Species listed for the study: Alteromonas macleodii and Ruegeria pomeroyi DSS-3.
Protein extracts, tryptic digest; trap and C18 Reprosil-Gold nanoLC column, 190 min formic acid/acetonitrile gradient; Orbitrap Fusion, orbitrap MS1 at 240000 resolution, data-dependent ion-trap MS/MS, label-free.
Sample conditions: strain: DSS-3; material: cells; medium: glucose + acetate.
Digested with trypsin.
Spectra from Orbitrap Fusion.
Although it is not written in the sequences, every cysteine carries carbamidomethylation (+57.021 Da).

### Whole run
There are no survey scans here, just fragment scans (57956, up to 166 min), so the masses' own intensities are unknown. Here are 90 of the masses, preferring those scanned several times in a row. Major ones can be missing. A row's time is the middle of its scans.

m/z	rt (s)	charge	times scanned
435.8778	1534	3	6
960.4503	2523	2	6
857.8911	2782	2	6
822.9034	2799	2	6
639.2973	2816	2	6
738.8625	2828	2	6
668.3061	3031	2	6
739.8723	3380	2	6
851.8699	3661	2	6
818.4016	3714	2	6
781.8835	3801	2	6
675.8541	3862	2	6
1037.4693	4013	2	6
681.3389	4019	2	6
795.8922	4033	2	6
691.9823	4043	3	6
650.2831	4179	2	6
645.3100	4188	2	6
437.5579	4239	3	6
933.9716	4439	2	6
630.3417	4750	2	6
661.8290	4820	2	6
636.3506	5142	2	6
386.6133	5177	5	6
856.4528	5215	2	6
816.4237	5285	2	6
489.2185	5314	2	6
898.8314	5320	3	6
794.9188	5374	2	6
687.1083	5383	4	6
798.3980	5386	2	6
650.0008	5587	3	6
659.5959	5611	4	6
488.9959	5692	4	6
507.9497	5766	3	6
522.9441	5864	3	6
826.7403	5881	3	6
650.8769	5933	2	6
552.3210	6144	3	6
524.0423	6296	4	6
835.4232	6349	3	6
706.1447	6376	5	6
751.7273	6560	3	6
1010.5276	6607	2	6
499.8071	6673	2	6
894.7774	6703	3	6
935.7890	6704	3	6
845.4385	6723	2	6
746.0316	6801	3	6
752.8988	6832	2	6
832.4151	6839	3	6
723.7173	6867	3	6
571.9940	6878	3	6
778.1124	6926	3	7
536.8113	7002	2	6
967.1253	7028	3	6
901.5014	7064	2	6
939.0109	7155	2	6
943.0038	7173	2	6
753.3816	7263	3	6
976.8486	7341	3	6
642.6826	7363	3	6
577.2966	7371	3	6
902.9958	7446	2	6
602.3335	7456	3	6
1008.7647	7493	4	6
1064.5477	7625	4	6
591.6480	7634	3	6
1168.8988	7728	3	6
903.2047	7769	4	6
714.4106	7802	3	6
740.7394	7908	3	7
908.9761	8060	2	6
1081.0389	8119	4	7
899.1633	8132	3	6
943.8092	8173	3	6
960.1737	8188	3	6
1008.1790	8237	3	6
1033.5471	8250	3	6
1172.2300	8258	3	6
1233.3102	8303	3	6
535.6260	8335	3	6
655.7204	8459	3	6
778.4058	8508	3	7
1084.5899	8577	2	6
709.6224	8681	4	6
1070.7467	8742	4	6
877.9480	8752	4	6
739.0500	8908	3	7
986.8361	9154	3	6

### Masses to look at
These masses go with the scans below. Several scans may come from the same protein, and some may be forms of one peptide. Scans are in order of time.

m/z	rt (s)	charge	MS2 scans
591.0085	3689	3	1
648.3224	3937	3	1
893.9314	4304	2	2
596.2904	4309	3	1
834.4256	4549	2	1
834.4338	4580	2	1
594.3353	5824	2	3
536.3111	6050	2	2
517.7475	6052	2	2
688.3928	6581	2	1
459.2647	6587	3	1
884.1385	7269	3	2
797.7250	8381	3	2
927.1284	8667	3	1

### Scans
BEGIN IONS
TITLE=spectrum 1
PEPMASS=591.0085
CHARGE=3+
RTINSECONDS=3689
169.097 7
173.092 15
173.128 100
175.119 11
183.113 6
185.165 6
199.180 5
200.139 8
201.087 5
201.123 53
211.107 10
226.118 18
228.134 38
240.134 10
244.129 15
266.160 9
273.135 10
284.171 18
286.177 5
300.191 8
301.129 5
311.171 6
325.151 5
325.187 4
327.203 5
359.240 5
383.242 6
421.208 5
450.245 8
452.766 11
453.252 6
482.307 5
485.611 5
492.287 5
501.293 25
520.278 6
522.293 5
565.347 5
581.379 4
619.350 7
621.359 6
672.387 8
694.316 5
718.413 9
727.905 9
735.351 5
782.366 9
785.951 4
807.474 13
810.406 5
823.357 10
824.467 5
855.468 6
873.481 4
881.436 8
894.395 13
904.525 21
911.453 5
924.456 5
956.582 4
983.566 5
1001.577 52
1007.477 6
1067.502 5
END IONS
Candidates:
* SIVQVDKPPPEVVVHK	very strong
Source protein: Xylose repressor, putative (SPO0860, Q5LV42)
Interpreted peaks: y2 +HK 284.17 | y3 +V 383.24 | y4 +V 482.31 | y5 +V 581.38 | y7 +PE 807.47 | y8 +P 904.53 | y8^2 452.77 | y9 +P 1001.58 | y9^2 501.29 | y12^2 +VDK 672.39 | y14^2 +VQ 785.95 | b2 +SI 201.12 | b3 +V 300.19 | y2-18 266.16 | y9-18 983.57 | y9-18^2 492.29 | y13-17^2 727.91 | b2-18 183.11 | b10-18^2 522.29 | a2 173.13 | internal VQ-28 200.14 | internal VQ 228.13 | internal DK 244.13 | internal VQV 327.20 | internal PPPE 421.21 | internal PPPEV 520.28 | internal PPEVVV 621.36
Another precursor seems to contribute: TALAEEDAGFR [z=2] - b2 173.09 | y1 175.12 | b3 286.18 | y4 450.25 | y6 694.32 | y7 823.36 | y8 894.40 | y9 1007.48

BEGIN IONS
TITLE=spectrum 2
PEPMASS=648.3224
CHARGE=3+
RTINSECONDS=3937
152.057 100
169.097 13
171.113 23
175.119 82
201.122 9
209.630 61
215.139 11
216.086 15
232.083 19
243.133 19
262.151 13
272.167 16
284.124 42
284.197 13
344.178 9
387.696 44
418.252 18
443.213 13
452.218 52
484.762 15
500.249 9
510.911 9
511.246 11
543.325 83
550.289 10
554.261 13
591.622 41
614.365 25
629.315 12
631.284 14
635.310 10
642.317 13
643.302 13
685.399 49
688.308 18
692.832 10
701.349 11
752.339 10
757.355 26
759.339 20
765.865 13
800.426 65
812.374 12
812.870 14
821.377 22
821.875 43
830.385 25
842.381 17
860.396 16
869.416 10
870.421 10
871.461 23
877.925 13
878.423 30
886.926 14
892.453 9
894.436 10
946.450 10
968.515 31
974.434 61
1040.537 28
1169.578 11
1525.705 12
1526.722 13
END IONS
Candidates:
* GLIEEVQRDESGPDSRR	very strong
Source protein: Xylose repressor, putative (SPO0860, Q5LV42)
Interpreted peaks: y1 +R 175.12 | y3 +SR 418.25 | y3^2 209.63 | y6^2 +GPD 344.18 | y7^2 +S 387.70 | y8^2 +E 452.22 | y12^2 701.35 | y13^2 +E 765.87 | y14^2 +E 830.39 | y15^2 +I 886.93 | y15^3 591.62 | y16^3 +L 629.32 | b2 +GL 171.11 | b3 +I 284.20 | b9 1040.54 | b10 +E 1169.58 | b14 1525.71 | y7-17 757.36 | y8-18^2 443.21 | y11-17^2 643.30 | y12-17^2 692.83 | y14-18^2 821.38 | y14-17^2 821.88 | y15-18^2 877.93 | y15-17^2 878.42 | p-18^3 642.32

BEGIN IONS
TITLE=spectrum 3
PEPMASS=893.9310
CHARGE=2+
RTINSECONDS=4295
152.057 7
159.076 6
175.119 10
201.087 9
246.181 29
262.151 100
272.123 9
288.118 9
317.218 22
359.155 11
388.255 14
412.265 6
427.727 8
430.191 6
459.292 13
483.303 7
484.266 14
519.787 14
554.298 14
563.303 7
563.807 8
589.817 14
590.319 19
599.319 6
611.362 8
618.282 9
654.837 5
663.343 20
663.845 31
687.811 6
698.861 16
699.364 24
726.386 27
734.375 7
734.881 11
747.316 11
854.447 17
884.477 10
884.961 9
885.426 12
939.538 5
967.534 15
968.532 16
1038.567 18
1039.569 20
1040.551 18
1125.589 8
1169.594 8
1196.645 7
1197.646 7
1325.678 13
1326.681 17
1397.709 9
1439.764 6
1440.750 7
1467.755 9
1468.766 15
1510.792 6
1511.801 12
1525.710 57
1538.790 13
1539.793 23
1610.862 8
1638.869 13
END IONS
Relative to scan 2, this peptide measures about 156.10 Da lighter. Shared peaks include scan 2's b9, b10, b14 and y1. Moved by the same mass, divided by the ion's charge: scan 2's y3 to 262.15 (y2 here), y13^2 to 687.81 (y12^2 here).
Candidates:
* GLIEEVQRDESGPDSR	strong
Source protein: Xylose repressor, putative (SPO0860, Q5LV42)
Interpreted peaks: y1 +R 175.12 | y2 +S 262.15 | y6 618.28 | y7 +E 747.32 | y12^2 687.81 | b9 1040.55 | b10 +E 1169.59 | b14 1525.71 | p-17^2 885.43
Another precursor seems to contribute: RLAAAQDQIASAEAAAVK [z=2] - y2 246.18 | y3 317.22 | y4 388.26 | b4 412.27 | y5 459.29 | b5 483.30 | b6 611.36 | b7 726.39 | b8 854.45 | b9 967.53 | b10 1038.57 | b13 1325.68 | b15 1467.76 | b16 1538.79

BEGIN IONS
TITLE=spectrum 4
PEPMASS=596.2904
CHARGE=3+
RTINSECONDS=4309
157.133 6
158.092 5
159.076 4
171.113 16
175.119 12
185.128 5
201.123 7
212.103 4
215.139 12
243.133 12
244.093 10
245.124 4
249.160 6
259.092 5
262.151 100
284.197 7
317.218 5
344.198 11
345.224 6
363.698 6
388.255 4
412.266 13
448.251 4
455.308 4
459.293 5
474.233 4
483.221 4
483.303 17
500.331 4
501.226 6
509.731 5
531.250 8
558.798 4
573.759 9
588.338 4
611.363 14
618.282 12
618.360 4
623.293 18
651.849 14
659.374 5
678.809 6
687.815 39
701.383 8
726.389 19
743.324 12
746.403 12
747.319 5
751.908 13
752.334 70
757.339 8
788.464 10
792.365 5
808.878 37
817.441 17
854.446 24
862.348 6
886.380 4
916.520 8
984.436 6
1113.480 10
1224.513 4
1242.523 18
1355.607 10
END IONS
Same neutral mass as scan 3, at another charge and at about the same time. Shared peaks include scan 3's y1, y2, y6, y7 and y12^2.
Candidates:
* GLIEEVQRDESGPDSR	very strong
Source protein: Xylose repressor, putative (SPO0860, Q5LV42)
Interpreted peaks: y1 +R 175.12 | y2 +S 262.15 | y4 +PD 474.23 | y5 +G 531.25 | y6 +S 618.28 | y7 +E 747.32 | y8 +D 862.35 | y9^2 +R 509.73 | y10^2 +Q 573.76 | y11^2 +V 623.29 | y12^2 +E 687.82 | y13^2 +E 752.33 | y14^2 +I 808.88 | b2 +GL 171.11 | b3 +I 284.20 | y1-17 158.09 | y2-17 245.12 | y12-18^2 678.81 | y13-18^2 743.32 | internal IE-28 215.14 | internal IE 243.13 | internal EE 259.09
Another precursor seems to contribute: RLAAAQDQIASAEAAAVK [z=3] - y3 317.22 | y4 388.26 | b4 412.27 | y5 459.29 | b5 483.30 | y6 588.34 | b6 611.36 | y7 659.37 | b7 726.39 | y8 746.40 | y9 817.44 | b8 854.45

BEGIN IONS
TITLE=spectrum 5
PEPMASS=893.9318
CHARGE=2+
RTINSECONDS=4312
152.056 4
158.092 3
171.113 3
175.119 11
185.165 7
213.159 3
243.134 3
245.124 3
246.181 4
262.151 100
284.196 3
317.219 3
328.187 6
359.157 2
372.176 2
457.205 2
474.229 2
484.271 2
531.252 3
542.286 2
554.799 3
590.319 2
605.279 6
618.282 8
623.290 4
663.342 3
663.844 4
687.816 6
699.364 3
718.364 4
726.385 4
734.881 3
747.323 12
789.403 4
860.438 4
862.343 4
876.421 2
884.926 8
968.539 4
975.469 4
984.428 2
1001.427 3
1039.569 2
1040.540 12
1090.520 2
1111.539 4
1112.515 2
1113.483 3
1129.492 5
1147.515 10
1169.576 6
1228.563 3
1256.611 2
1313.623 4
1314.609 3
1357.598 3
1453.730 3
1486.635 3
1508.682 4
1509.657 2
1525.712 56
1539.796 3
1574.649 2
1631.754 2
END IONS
Same neutral mass as scan 4, in a different charge state and at about the same time. The peaks in common include that scan's y2, y4, y5, y6, y7, y8, y11^2 and y12^2.
Candidates:
* GLIEEVQRDESGPDSR	very strong
Source protein: Xylose repressor, putative (SPO0860, Q5LV42)
Interpreted peaks: y1 +R 175.12 | y2 +S 262.15 | y4 +PD 474.23 | y5 +G 531.25 | y6 +S 618.28 | y7 +E 747.32 | y8 +D 862.34 | y11^2 +VQR 623.29 | y12^2 +E 687.82 | b2 +GL 171.11 | b3 +I 284.20 | b5 +EE 542.29 | b9 1040.54 | b10 +E 1169.58 | b11 +S 1256.61 | b12 +G 1313.62 | b14 +PD 1525.71 | y1-17 158.09 | y2-17 245.12 | y4-17 457.21 | y9-17 1001.43 | y10-17 1129.49 | y11-17 1228.56 | y12-17 1357.60 | y13-17 1486.64 | b14-17 1508.68 | p-18^2 884.93 | internal IE 243.13 | internal IEE 372.18
Another precursor seems to contribute: VIDYM[Oxidation]GDDAAICQAAR [z=2] - b2 213.16 | b3 328.19 | y5 605.28 | y6 718.36 | y7 789.40 | y8 860.44 | y9 975.47 | y11 1147.52

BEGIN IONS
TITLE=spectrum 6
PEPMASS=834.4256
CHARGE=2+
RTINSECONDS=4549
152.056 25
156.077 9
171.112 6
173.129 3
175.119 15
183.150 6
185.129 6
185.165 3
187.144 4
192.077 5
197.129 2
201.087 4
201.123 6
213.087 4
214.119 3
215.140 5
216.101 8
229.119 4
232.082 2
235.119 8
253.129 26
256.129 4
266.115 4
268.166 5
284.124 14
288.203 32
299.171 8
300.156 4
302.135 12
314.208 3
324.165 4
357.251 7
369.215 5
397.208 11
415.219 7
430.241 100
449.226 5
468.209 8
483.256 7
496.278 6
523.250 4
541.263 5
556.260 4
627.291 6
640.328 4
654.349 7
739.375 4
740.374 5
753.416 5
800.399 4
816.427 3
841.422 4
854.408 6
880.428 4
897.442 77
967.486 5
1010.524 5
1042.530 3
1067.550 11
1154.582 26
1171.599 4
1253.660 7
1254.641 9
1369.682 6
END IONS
Candidates:
* EATLVSGLPPTGDPGTR	strong
Source protein: Xylose repressor, putative (SPO0860, Q5LV42)
Interpreted peaks: y1 +R 175.12 | y4 +PGT 430.24 | y8 800.40 | y9 +P 897.44 | y9^2 449.23 | y10 +L 1010.52 | y11 +G 1067.55 | y12 +S 1154.58 | y13 +V 1253.66 | b2 +EA 201.09 | b3 +T 302.14 | b4 +L 415.22 | y9-17 880.43 | b3-18 284.12 | b4-18 397.21 | b5-18 496.28 | b7-18 640.33 | b8-18 753.42 | internal GL 171.11 | internal TL-28 187.14 | internal TL-18 197.13 | internal DP 213.09 | internal TL 215.14 | internal PTG 256.13 | internal GLP 268.17 | internal TLV 314.21 | internal PPTGD 468.21

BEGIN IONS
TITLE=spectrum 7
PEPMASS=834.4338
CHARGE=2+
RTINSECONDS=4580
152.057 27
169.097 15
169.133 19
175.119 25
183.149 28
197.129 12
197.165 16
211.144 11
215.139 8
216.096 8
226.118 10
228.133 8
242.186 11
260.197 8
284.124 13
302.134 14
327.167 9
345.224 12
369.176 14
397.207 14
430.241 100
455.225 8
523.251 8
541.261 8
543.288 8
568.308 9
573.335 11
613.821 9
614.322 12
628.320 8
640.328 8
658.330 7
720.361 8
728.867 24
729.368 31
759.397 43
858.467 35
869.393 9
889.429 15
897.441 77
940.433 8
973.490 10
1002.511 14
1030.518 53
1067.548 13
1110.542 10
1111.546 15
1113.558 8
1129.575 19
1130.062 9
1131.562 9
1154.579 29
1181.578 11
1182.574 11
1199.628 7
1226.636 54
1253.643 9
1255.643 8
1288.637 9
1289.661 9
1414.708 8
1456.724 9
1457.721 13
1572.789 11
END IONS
The same precursor as scan 6. Shared peaks include that scan's b3, y1, y4, y9, y11, y12 and y13.
Candidates:
* EATLVSGLPPTGDPGTR	very strong
Source protein: Xylose repressor, putative (SPO0860, Q5LV42)
Interpreted peaks: y1 +R 175.12 | y4 +PGT 430.24 | y9 897.44 | y11 +GL 1067.55 | y12 +S 1154.58 | y13 +V 1253.64 | b3 +EAT 302.13 | b3-18 284.12 | b4-18 397.21 | b7-18 640.33
Another precursor seems to contribute: KISYINAHGTSTPVGDVGEVEAVR [z=3] - b2 242.19 | y3 345.22 | y5 573.34 | y7 759.40 | y8 858.47 | y9 973.49 | y10 1030.52 | y12 1226.64 | y14 1414.71 | y16 1572.79

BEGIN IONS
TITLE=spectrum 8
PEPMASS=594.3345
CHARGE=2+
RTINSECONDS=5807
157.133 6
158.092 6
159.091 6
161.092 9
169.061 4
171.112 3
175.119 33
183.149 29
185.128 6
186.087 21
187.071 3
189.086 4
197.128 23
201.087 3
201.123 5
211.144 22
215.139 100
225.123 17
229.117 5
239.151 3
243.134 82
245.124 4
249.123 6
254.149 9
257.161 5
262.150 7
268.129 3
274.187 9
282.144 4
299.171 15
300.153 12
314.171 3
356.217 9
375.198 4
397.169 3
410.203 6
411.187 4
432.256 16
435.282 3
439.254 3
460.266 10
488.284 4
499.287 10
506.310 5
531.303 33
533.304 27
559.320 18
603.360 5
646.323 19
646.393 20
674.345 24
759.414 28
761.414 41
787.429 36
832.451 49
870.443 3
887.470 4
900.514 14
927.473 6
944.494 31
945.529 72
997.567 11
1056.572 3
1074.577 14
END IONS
Candidates:
* IELADLTGISR	very strong
Source protein: Xylose repressor, putative (SPO0860, Q5LV42)
Interpreted peaks: y1 +R 175.12 | y2 +S 262.15 | y4 +GI 432.26 | y5 +T 533.30 | y6 +L 646.39 | y7 +D 761.41 | y8 +A 832.45 | y9 +L 945.53 | y10 +E 1074.58 | b2 +IE 243.13 | b3 +L 356.22 | y1-17 158.09 | y2-17 245.12 | y10-18 1056.57 | b2-18 225.12 | a2 215.14 | internal LA-28 157.13 | internal GI 171.11 | internal LA 185.13 | internal AD 187.07 | internal IS 201.12 | internal DL 229.12 | internal LAD 300.15 | internal ELA 314.17

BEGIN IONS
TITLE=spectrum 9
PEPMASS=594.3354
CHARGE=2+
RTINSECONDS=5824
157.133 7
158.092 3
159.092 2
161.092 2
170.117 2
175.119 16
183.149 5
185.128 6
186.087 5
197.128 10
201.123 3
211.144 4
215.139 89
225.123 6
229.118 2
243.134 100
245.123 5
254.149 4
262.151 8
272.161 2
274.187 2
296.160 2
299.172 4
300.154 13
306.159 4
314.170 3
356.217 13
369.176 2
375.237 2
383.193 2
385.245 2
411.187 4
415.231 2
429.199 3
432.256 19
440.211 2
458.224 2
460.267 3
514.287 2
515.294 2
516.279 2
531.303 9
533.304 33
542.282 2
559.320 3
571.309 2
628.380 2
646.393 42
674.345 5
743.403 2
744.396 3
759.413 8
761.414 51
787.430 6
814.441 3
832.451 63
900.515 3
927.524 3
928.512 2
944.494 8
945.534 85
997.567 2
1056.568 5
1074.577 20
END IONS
The same precursor as scan 8 and at about the same time. Shared peaks include scan 8's y2, y4, y5, y6, y7, y8, y9 and y10.
Candidates:
* IELADLTGISR	very strong
Source protein: Xylose repressor, putative (SPO0860, Q5LV42)
Interpreted peaks: y1 +R 175.12 | y2 +S 262.15 | y3 +I 375.24 | y4 +G 432.26 | y5 +T 533.30 | y6 +L 646.39 | y7 +D 761.41 | y8 +A 832.45 | y9 +L 945.53 | y10 +E 1074.58 | b2 +IE 243.13 | b3 +L 356.22 | b5 +AD 542.28 | y1-17 158.09 | y2-17 245.12 | y4-17 415.23 | y5-18 515.29 | y5-17 516.28 | y6-18 628.38 | y7-18 743.40 | y8-18 814.44 | y9-18 927.52 | y9-17 928.51 | y10-18 1056.57 | b2-18 225.12 | a2 215.14 | a5 514.29 | internal LA-28 157.13 | internal LA 185.13 | internal IS 201.12 | internal DL 229.12 | internal LTG-18 254.15 | internal LTG 272.16 | internal ELA-18 296.16 | internal LAD 300.15 | internal ELA 314.17 | internal LTGI 385.25 | internal ELAD 429.20

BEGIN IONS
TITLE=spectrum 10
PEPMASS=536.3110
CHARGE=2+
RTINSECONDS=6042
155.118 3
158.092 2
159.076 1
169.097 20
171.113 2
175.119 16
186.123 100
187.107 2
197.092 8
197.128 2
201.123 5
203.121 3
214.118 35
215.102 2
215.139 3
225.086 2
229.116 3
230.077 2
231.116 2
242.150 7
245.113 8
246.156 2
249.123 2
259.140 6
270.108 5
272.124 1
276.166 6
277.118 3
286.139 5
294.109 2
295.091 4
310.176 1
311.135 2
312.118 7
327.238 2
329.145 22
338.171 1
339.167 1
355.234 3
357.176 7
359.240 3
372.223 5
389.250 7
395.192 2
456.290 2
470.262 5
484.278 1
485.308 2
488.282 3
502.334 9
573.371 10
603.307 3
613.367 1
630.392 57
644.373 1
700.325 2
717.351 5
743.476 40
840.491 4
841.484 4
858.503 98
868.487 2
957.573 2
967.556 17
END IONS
Candidates:
* NVDLGALLTR	very strong
Source protein: Xylose repressor, putative (SPO0860, Q5LV42)
Interpreted peaks: y1 +R 175.12 | y2 +T 276.17 | y3 +L 389.25 | y4 +L 502.33 | y5 +A 573.37 | y6 +G 630.39 | y7 +L 743.48 | y8 +D 858.50 | y9 +V 957.57 | b2 +NV 214.12 | b3 +D 329.15 | y1-17 158.09 | y2-17 259.14 | y3-17 372.22 | y4-17 485.31 | y6-17 613.37 | y8-18 840.49 | y8-17 841.48 | b2-17 197.09 | b3-18 311.14 | b3-17 312.12 | a2 186.12 | internal LG 171.11 | internal VD-28 187.11 | internal LT-18 197.13 | internal DL-28 201.12 | internal VD 215.10 | internal LT 215.14 | internal DL 229.12 | internal LGA 242.15 | internal DLG 286.14 | internal LGAL 355.23 | internal DLGA 357.18

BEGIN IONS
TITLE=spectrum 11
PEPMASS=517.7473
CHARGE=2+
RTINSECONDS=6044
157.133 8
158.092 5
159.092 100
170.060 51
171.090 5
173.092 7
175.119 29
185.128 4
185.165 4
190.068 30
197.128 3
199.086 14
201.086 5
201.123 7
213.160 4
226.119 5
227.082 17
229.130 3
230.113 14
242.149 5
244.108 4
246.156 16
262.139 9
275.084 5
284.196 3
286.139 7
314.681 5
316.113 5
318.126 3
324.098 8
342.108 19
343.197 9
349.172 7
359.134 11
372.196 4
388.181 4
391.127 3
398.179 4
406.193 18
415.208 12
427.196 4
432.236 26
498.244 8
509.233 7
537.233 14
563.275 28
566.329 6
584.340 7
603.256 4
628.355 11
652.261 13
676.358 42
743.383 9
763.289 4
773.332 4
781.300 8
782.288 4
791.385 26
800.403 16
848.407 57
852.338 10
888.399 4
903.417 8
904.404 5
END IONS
Candidates:
* WGDLMWAR	very strong
Source protein: Xylose repressor, putative (SPO0860, Q5LV42)
Interpreted peaks: y1 +R 175.12 | y2 +A 246.16 | y3 +W 432.24 | y4 +M 563.28 | y5 +L 676.36 | y6 +D 791.39 | y7 +G 848.41 | b2 +WG 244.11 | b3 +D 359.13 | b5 +LM 603.26 | y1-17 158.09 | y2-17 229.13 | y3-17 415.21 | p-17^2 509.23 | internal GDL 286.14 | internal MW 318.13 | Imm-W 159.09
Another precursor seems to contribute: TQLVAALAEDMGSDK [z=3] - b2 230.11 | y2 262.14 | b3 343.20 | y3 349.17 | y4 406.19 | y5 537.23 | b6 584.34 | y6 652.26 | y7 781.30 | y8 852.34

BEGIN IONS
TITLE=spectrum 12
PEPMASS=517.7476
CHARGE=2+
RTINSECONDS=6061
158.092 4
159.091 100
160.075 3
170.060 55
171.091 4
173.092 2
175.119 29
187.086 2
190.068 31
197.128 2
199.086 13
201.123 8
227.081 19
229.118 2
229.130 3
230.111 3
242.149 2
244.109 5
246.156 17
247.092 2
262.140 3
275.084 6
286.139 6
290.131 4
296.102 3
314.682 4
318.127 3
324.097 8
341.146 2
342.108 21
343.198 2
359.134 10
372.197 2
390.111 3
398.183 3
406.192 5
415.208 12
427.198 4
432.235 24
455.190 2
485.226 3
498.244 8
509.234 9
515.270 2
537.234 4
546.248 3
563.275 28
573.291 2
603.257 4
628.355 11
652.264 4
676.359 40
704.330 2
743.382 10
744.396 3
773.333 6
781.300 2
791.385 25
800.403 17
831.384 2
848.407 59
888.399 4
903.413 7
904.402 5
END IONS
The same precursor as scan 11 and at about the same time. Shared peaks include scan 11's b5, y1, y2, y3, y4, y5, y6 and y7.
Candidates:
* WGDLMWAR	very strong
Source protein: Xylose repressor, putative (SPO0860, Q5LV42)
Interpreted peaks: y1 +R 175.12 | y2 +A 246.16 | y3 +W 432.24 | y4 +M 563.28 | y5 +L 676.36 | y6 +D 791.39 | y7 +G 848.41 | b2 +WG 244.11 | b3 +D 359.13 | b5 +LM 603.26 | y1-17 158.09 | y2-17 229.13 | y3-17 415.21 | y4-17 546.25 | y7-17 831.38 | p-17^2 509.23 | internal DL-28 201.12 | internal DL 229.12 | internal GDL 286.14 | internal MW-28 290.13 | internal MW 318.13 | Imm-W 159.09
Another precursor seems to contribute: TQLVAALAEDMGSDK [z=3] - y2 262.14 | b3 343.20 | y4 406.19 | y5 537.23 | y6 652.26 | y7 781.30

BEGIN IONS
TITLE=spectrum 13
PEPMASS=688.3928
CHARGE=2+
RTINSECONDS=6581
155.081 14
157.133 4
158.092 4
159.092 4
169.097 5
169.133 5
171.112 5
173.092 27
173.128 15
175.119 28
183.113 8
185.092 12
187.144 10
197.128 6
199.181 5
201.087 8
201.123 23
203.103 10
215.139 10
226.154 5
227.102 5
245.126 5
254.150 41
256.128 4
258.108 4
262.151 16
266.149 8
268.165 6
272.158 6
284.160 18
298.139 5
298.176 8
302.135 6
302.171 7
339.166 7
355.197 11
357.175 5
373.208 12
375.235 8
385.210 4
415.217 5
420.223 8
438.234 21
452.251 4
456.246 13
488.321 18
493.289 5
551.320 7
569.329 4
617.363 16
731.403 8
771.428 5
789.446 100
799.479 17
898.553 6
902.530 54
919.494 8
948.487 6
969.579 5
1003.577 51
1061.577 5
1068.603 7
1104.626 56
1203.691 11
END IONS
Candidates:
* ATVTTITAELLSR	very strong
Source protein: Xylose repressor, putative (SPO0860, Q5LV42)
Interpreted peaks: y1 +R 175.12 | y2 +S 262.15 | y3 +L 375.24 | y4 +L 488.32 | y5 +E 617.36 | y7 +TA 789.45 | y8 +I 902.53 | y9 +T 1003.58 | y10 +T 1104.63 | y11 +V 1203.69 | b2 +AT 173.09 | b3 +V 272.16 | b4 +T 373.21 | y1-17 158.09 | y2-17 245.13 | y7-18 771.43 | y9-18^2 493.29 | b2-18 155.08 | b3-18 254.15 | b4-18 355.20 | b5-18 456.25 | b6-18 569.33 | internal TV-28 173.13 | internal TV-18 183.11 | internal TT-18 185.09 | internal TI-28 187.14 | internal TI-18 197.13 | internal AE 201.09 | internal TV 201.12 | internal TT 203.10 | internal TI 215.14 | internal TVT-18 284.16 | internal TAE 302.14 | internal TVT 302.17 | internal ITAE 415.22

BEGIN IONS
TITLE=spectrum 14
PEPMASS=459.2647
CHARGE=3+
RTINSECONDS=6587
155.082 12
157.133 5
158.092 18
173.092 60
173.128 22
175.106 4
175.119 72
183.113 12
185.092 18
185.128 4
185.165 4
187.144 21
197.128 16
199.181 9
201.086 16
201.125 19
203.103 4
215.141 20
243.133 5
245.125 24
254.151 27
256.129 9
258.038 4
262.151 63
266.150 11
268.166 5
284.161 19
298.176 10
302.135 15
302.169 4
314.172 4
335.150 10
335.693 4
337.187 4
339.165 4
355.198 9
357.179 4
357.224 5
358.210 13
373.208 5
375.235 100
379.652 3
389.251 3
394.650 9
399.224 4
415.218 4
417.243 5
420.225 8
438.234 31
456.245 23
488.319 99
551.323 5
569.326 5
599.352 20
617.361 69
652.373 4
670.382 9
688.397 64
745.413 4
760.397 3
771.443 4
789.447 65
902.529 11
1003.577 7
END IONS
The same neutral mass as scan 13, at another charge and at about the same time. Recurring here: that scan's y1, y2, y3, y4, y5, y7, y8 and y9.
Candidates:
* ATVTTITAELLSR	very strong
Source protein: Xylose repressor, putative (SPO0860, Q5LV42)
Interpreted peaks: y1 +R 175.12 | y2 +S 262.15 | y3 +L 375.24 | y4 +L 488.32 | y5 +E 617.36 | y7 +TA 789.45 | y8 +I 902.53 | y9 +T 1003.58 | b2 +AT 173.09 | b4 +VT 373.21 | y1-17 158.09 | y2-17 245.13 | y3-18 357.22 | y3-17 358.21 | y5-18 599.35 | y7-18 771.44 | b2-18 155.08 | b3-18 254.15 | b4-18 355.20 | b5-18 456.25 | b6-18 569.33 | b7-18 670.38 | p^2 688.40 | internal TV-28 173.13 | internal TT-28 175.11 | internal TV-18 183.11 | internal TT-18 185.09 | internal TI-28 187.14 | internal TI-18 197.13 | internal AE 201.09 | internal TV 201.13 | internal TT 203.10 | internal TI 215.14 | internal EL 243.13 | internal TVT-18 284.16 | internal TAE 302.14 | internal TVT 302.17 | internal AEL 314.17 | internal ITAE 415.22

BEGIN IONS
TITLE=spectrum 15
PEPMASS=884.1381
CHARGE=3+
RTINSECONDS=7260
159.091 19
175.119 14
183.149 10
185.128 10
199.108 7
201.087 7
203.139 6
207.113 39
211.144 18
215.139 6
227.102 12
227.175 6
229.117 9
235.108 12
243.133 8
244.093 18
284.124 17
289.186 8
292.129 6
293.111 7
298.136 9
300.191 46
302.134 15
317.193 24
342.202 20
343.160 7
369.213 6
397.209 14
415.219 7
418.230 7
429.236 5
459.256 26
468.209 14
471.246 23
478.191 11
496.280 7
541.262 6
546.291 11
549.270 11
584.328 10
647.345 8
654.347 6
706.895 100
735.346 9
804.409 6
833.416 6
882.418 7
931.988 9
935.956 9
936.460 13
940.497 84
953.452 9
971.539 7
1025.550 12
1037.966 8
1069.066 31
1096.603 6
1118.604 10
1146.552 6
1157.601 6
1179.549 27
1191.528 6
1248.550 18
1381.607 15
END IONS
Relative to scan 6, this peptide measures about 982.56 Da heavier. The peaks in common include that scan's b2, b3, b4 and y1. Shifted by that mass, divided by the ion's charge: scan 6's y9^2 to 940.50 (y18^2 here).
Candidates:
* EATLVSGLPPTGDPGTRIETLLDAAR	strong
Source protein: Xylose repressor, putative (SPO0860, Q5LV42)
Interpreted peaks: y1 +R 175.12 | y3 +AA 317.19 | y13^2 706.90 | y18^2 940.50 | y20^2 +GL 1025.55 | y21^2 +S 1069.07 | y22^2 +V 1118.60 | b2 +EA 201.09 | b3 +T 302.13 | b4 +L 415.22 | y18-17^2 931.99 | b3-18 284.12 | b4-18 397.21 | b5-18 496.28 | internal LVS 300.19 | internal LLD 342.20 | internal PPTGD 468.21
Another precursor seems to contribute: IAVSLAEGTQMNAIGGADDWTSPGGTK [z=3] - b2 185.13 | y5 459.26 | y6 546.29 | y8 833.42 | y12 1191.53 | y13 1248.55

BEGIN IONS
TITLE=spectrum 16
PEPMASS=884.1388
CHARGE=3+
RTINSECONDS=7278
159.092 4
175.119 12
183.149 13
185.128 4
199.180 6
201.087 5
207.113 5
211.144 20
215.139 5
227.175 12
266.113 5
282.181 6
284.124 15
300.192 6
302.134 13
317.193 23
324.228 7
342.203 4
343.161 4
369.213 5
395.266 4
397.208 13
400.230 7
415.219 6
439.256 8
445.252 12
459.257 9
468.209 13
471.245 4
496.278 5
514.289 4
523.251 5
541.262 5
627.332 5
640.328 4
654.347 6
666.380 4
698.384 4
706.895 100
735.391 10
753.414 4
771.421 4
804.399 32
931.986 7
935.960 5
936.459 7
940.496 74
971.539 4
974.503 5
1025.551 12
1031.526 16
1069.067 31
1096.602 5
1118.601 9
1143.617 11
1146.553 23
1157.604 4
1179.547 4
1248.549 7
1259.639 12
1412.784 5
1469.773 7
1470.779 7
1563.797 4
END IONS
The same precursor as scan 15 and at about the same time. Shared peaks include that scan's b4, y1, y3, y13^2, y18^2, y20^2, y21^2 and y22^2.
Candidates:
* EATLVSGLPPTGDPGTRIETLLDAAR	strong
Source protein: Xylose repressor, putative (SPO0860, Q5LV42)
Interpreted peaks: y1 +R 175.12 | y3 +AA 317.19 | y13 1412.78 | y13^2 706.90 | y18^2 940.50 | y20^2 +GL 1025.55 | y21^2 +S 1069.07 | y22^2 +V 1118.60 | b2 +EA 201.09 | b3 +T 302.13 | b4 +L 415.22 | b5 +V 514.29 | b8 +SGL 771.42 | y13-17^2 698.38 | y18-17^2 931.99 | b3-18 284.12 | b4-18 397.21 | b5-18 496.28 | b7-18 640.33 | b8-18 753.41 | internal LP-28 183.15 | internal LL-28 199.18 | internal LP 211.14 | internal TL 215.14 | internal LL 227.18 | internal LVS-18 282.18 | internal LVS 300.19 | internal LLD 342.20 | internal PPTGD 468.21

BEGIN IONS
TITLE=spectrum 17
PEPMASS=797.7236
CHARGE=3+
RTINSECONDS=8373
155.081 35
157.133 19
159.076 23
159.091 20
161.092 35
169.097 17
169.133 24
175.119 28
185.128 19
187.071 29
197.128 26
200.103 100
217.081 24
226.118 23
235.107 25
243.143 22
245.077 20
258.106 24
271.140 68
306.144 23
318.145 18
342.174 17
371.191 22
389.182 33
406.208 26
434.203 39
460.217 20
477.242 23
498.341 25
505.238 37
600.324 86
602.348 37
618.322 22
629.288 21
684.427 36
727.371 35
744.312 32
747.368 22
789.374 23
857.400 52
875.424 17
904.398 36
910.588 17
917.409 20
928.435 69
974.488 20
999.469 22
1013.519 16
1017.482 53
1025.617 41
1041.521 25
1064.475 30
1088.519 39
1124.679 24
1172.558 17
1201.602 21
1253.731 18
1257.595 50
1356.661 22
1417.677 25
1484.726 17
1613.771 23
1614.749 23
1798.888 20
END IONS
Candidates:
* GAAAYALEQVSELALDRLDEDAA	very strong
Source protein: Xylose repressor, putative (SPO0860, Q5LV42)
Interpreted peaks: y2 +AA 161.09 | y7 789.37 | y8 +D 904.40 | y9 +L 1017.48 | y10 +A 1088.52 | y11 +L 1201.60 | y13 +SE 1417.68 | b3 +GAA 200.10 | b4 +A 271.14 | b5 +Y 434.20 | b6 +A 505.24 | b7 +L 618.32 | b8 +E 747.37 | b9 +Q 875.42 | b10 +V 974.49 | y3-18 258.11 | y9-18 999.47 | b12-18 1172.56 | a4 243.14 | a5 406.21 | a6 477.24 | internal AL-28 157.13 | internal DA-28 159.08 | internal AL 185.13 | internal DA 187.07 | internal SE 217.08 | internal AY 235.11 | internal DE 245.08 | internal AAY 306.14 | internal LEQ 371.19

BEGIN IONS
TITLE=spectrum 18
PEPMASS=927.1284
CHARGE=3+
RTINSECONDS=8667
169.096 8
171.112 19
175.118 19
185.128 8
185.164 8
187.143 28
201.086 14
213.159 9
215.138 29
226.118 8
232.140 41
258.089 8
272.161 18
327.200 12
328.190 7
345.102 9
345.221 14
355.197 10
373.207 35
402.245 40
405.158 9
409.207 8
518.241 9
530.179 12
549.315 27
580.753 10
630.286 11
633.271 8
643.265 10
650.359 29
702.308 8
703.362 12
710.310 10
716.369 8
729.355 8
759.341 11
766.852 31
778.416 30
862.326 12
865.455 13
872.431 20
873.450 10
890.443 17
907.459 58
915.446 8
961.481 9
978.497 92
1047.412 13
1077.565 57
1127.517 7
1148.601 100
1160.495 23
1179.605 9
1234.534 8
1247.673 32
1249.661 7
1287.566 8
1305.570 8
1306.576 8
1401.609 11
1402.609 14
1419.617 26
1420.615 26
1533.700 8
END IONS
Candidates:
* TLGTPCFIDNDANLVAVAEQTFGLGR	very strong
Source protein: Xylose repressor, putative (SPO0860, Q5LV42)
Interpreted peaks: y1 +R 175.12 | y2 +G 232.14 | y3 +L 345.22 | y4 +G 402.25 | y5 +F 549.32 | y6 +T 650.36 | y7 +Q 778.42 | y8 +E 907.46 | y9 +A 978.50 | y10 +V 1077.57 | y11 +A 1148.60 | y12 +V 1247.67 | b2 +TL 215.14 | b3 +G 272.16 | b4 +T 373.21 | b6 +PC 630.29 | b8 +FI 890.44 | b11 +DND 1234.53 | b12 +A 1305.57 | b13 +N 1419.62 | b4-18 355.20 | b7-18 759.34 | b8-18 872.43 | b12-18 1287.57 | b13-18 1401.61 | a2 187.14 | internal LG 171.11 | internal LV-28 185.16 | internal AE 201.09 | internal LV 213.16 | internal PC 258.09 | internal NLV 327.20 | internal DND 345.10 | internal PCF 405.16 | internal PCFI 518.24 | internal PCFID 633.27 | b12 M+1 1306.58 | b13-18 M+1 1402.61 | b13 M+1 1420.62

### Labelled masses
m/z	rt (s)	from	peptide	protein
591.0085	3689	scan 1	SIVQVDKPPPEVVVHK	Xylose repressor, putative (Q5LV42)
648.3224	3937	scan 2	GLIEEVQRDESGPDSRR	Xylose repressor, putative (Q5LV42)
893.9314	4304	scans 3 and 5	GLIEEVQRDESGPDSR	Xylose repressor, putative (Q5LV42)
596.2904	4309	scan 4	GLIEEVQRDESGPDSR	Xylose repressor, putative (Q5LV42)
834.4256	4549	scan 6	EATLVSGLPPTGDPGTR	Xylose repressor, putative (Q5LV42)
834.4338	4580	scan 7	EATLVSGLPPTGDPGTR	Xylose repressor, putative (Q5LV42)
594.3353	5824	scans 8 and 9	IELADLTGISR	Xylose repressor, putative (Q5LV42)
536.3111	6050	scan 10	NVDLGALLTR	Xylose repressor, putative (Q5LV42)
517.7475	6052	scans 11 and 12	WGDLMWAR	Xylose repressor, putative (Q5LV42)
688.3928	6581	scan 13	ATVTTITAELLSR	Xylose repressor, putative (Q5LV42)
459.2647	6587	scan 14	ATVTTITAELLSR	Xylose repressor, putative (Q5LV42)
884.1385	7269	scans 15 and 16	EATLVSGLPPTGDPGTRIETLLDAAR	Xylose repressor, putative (Q5LV42)
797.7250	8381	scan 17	GAAAYALEQVSELALDRLDEDAA	Xylose repressor, putative (Q5LV42)
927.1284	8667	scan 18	TLGTPCFIDNDANLVAVAEQTFGLGR	Xylose repressor, putative (Q5LV42)

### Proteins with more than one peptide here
- Scans 1, 2, 3, 4, 5, 6, 7, 8, 9, 10, 11, 12, 13, 14, 15, 16, 17 and 18: 11 peptides of Xylose repressor, putative (SPO0860, Q5LV42). These scans cover residues 23-63, 168-203, 270-295 and 352-398 of its 398 residues.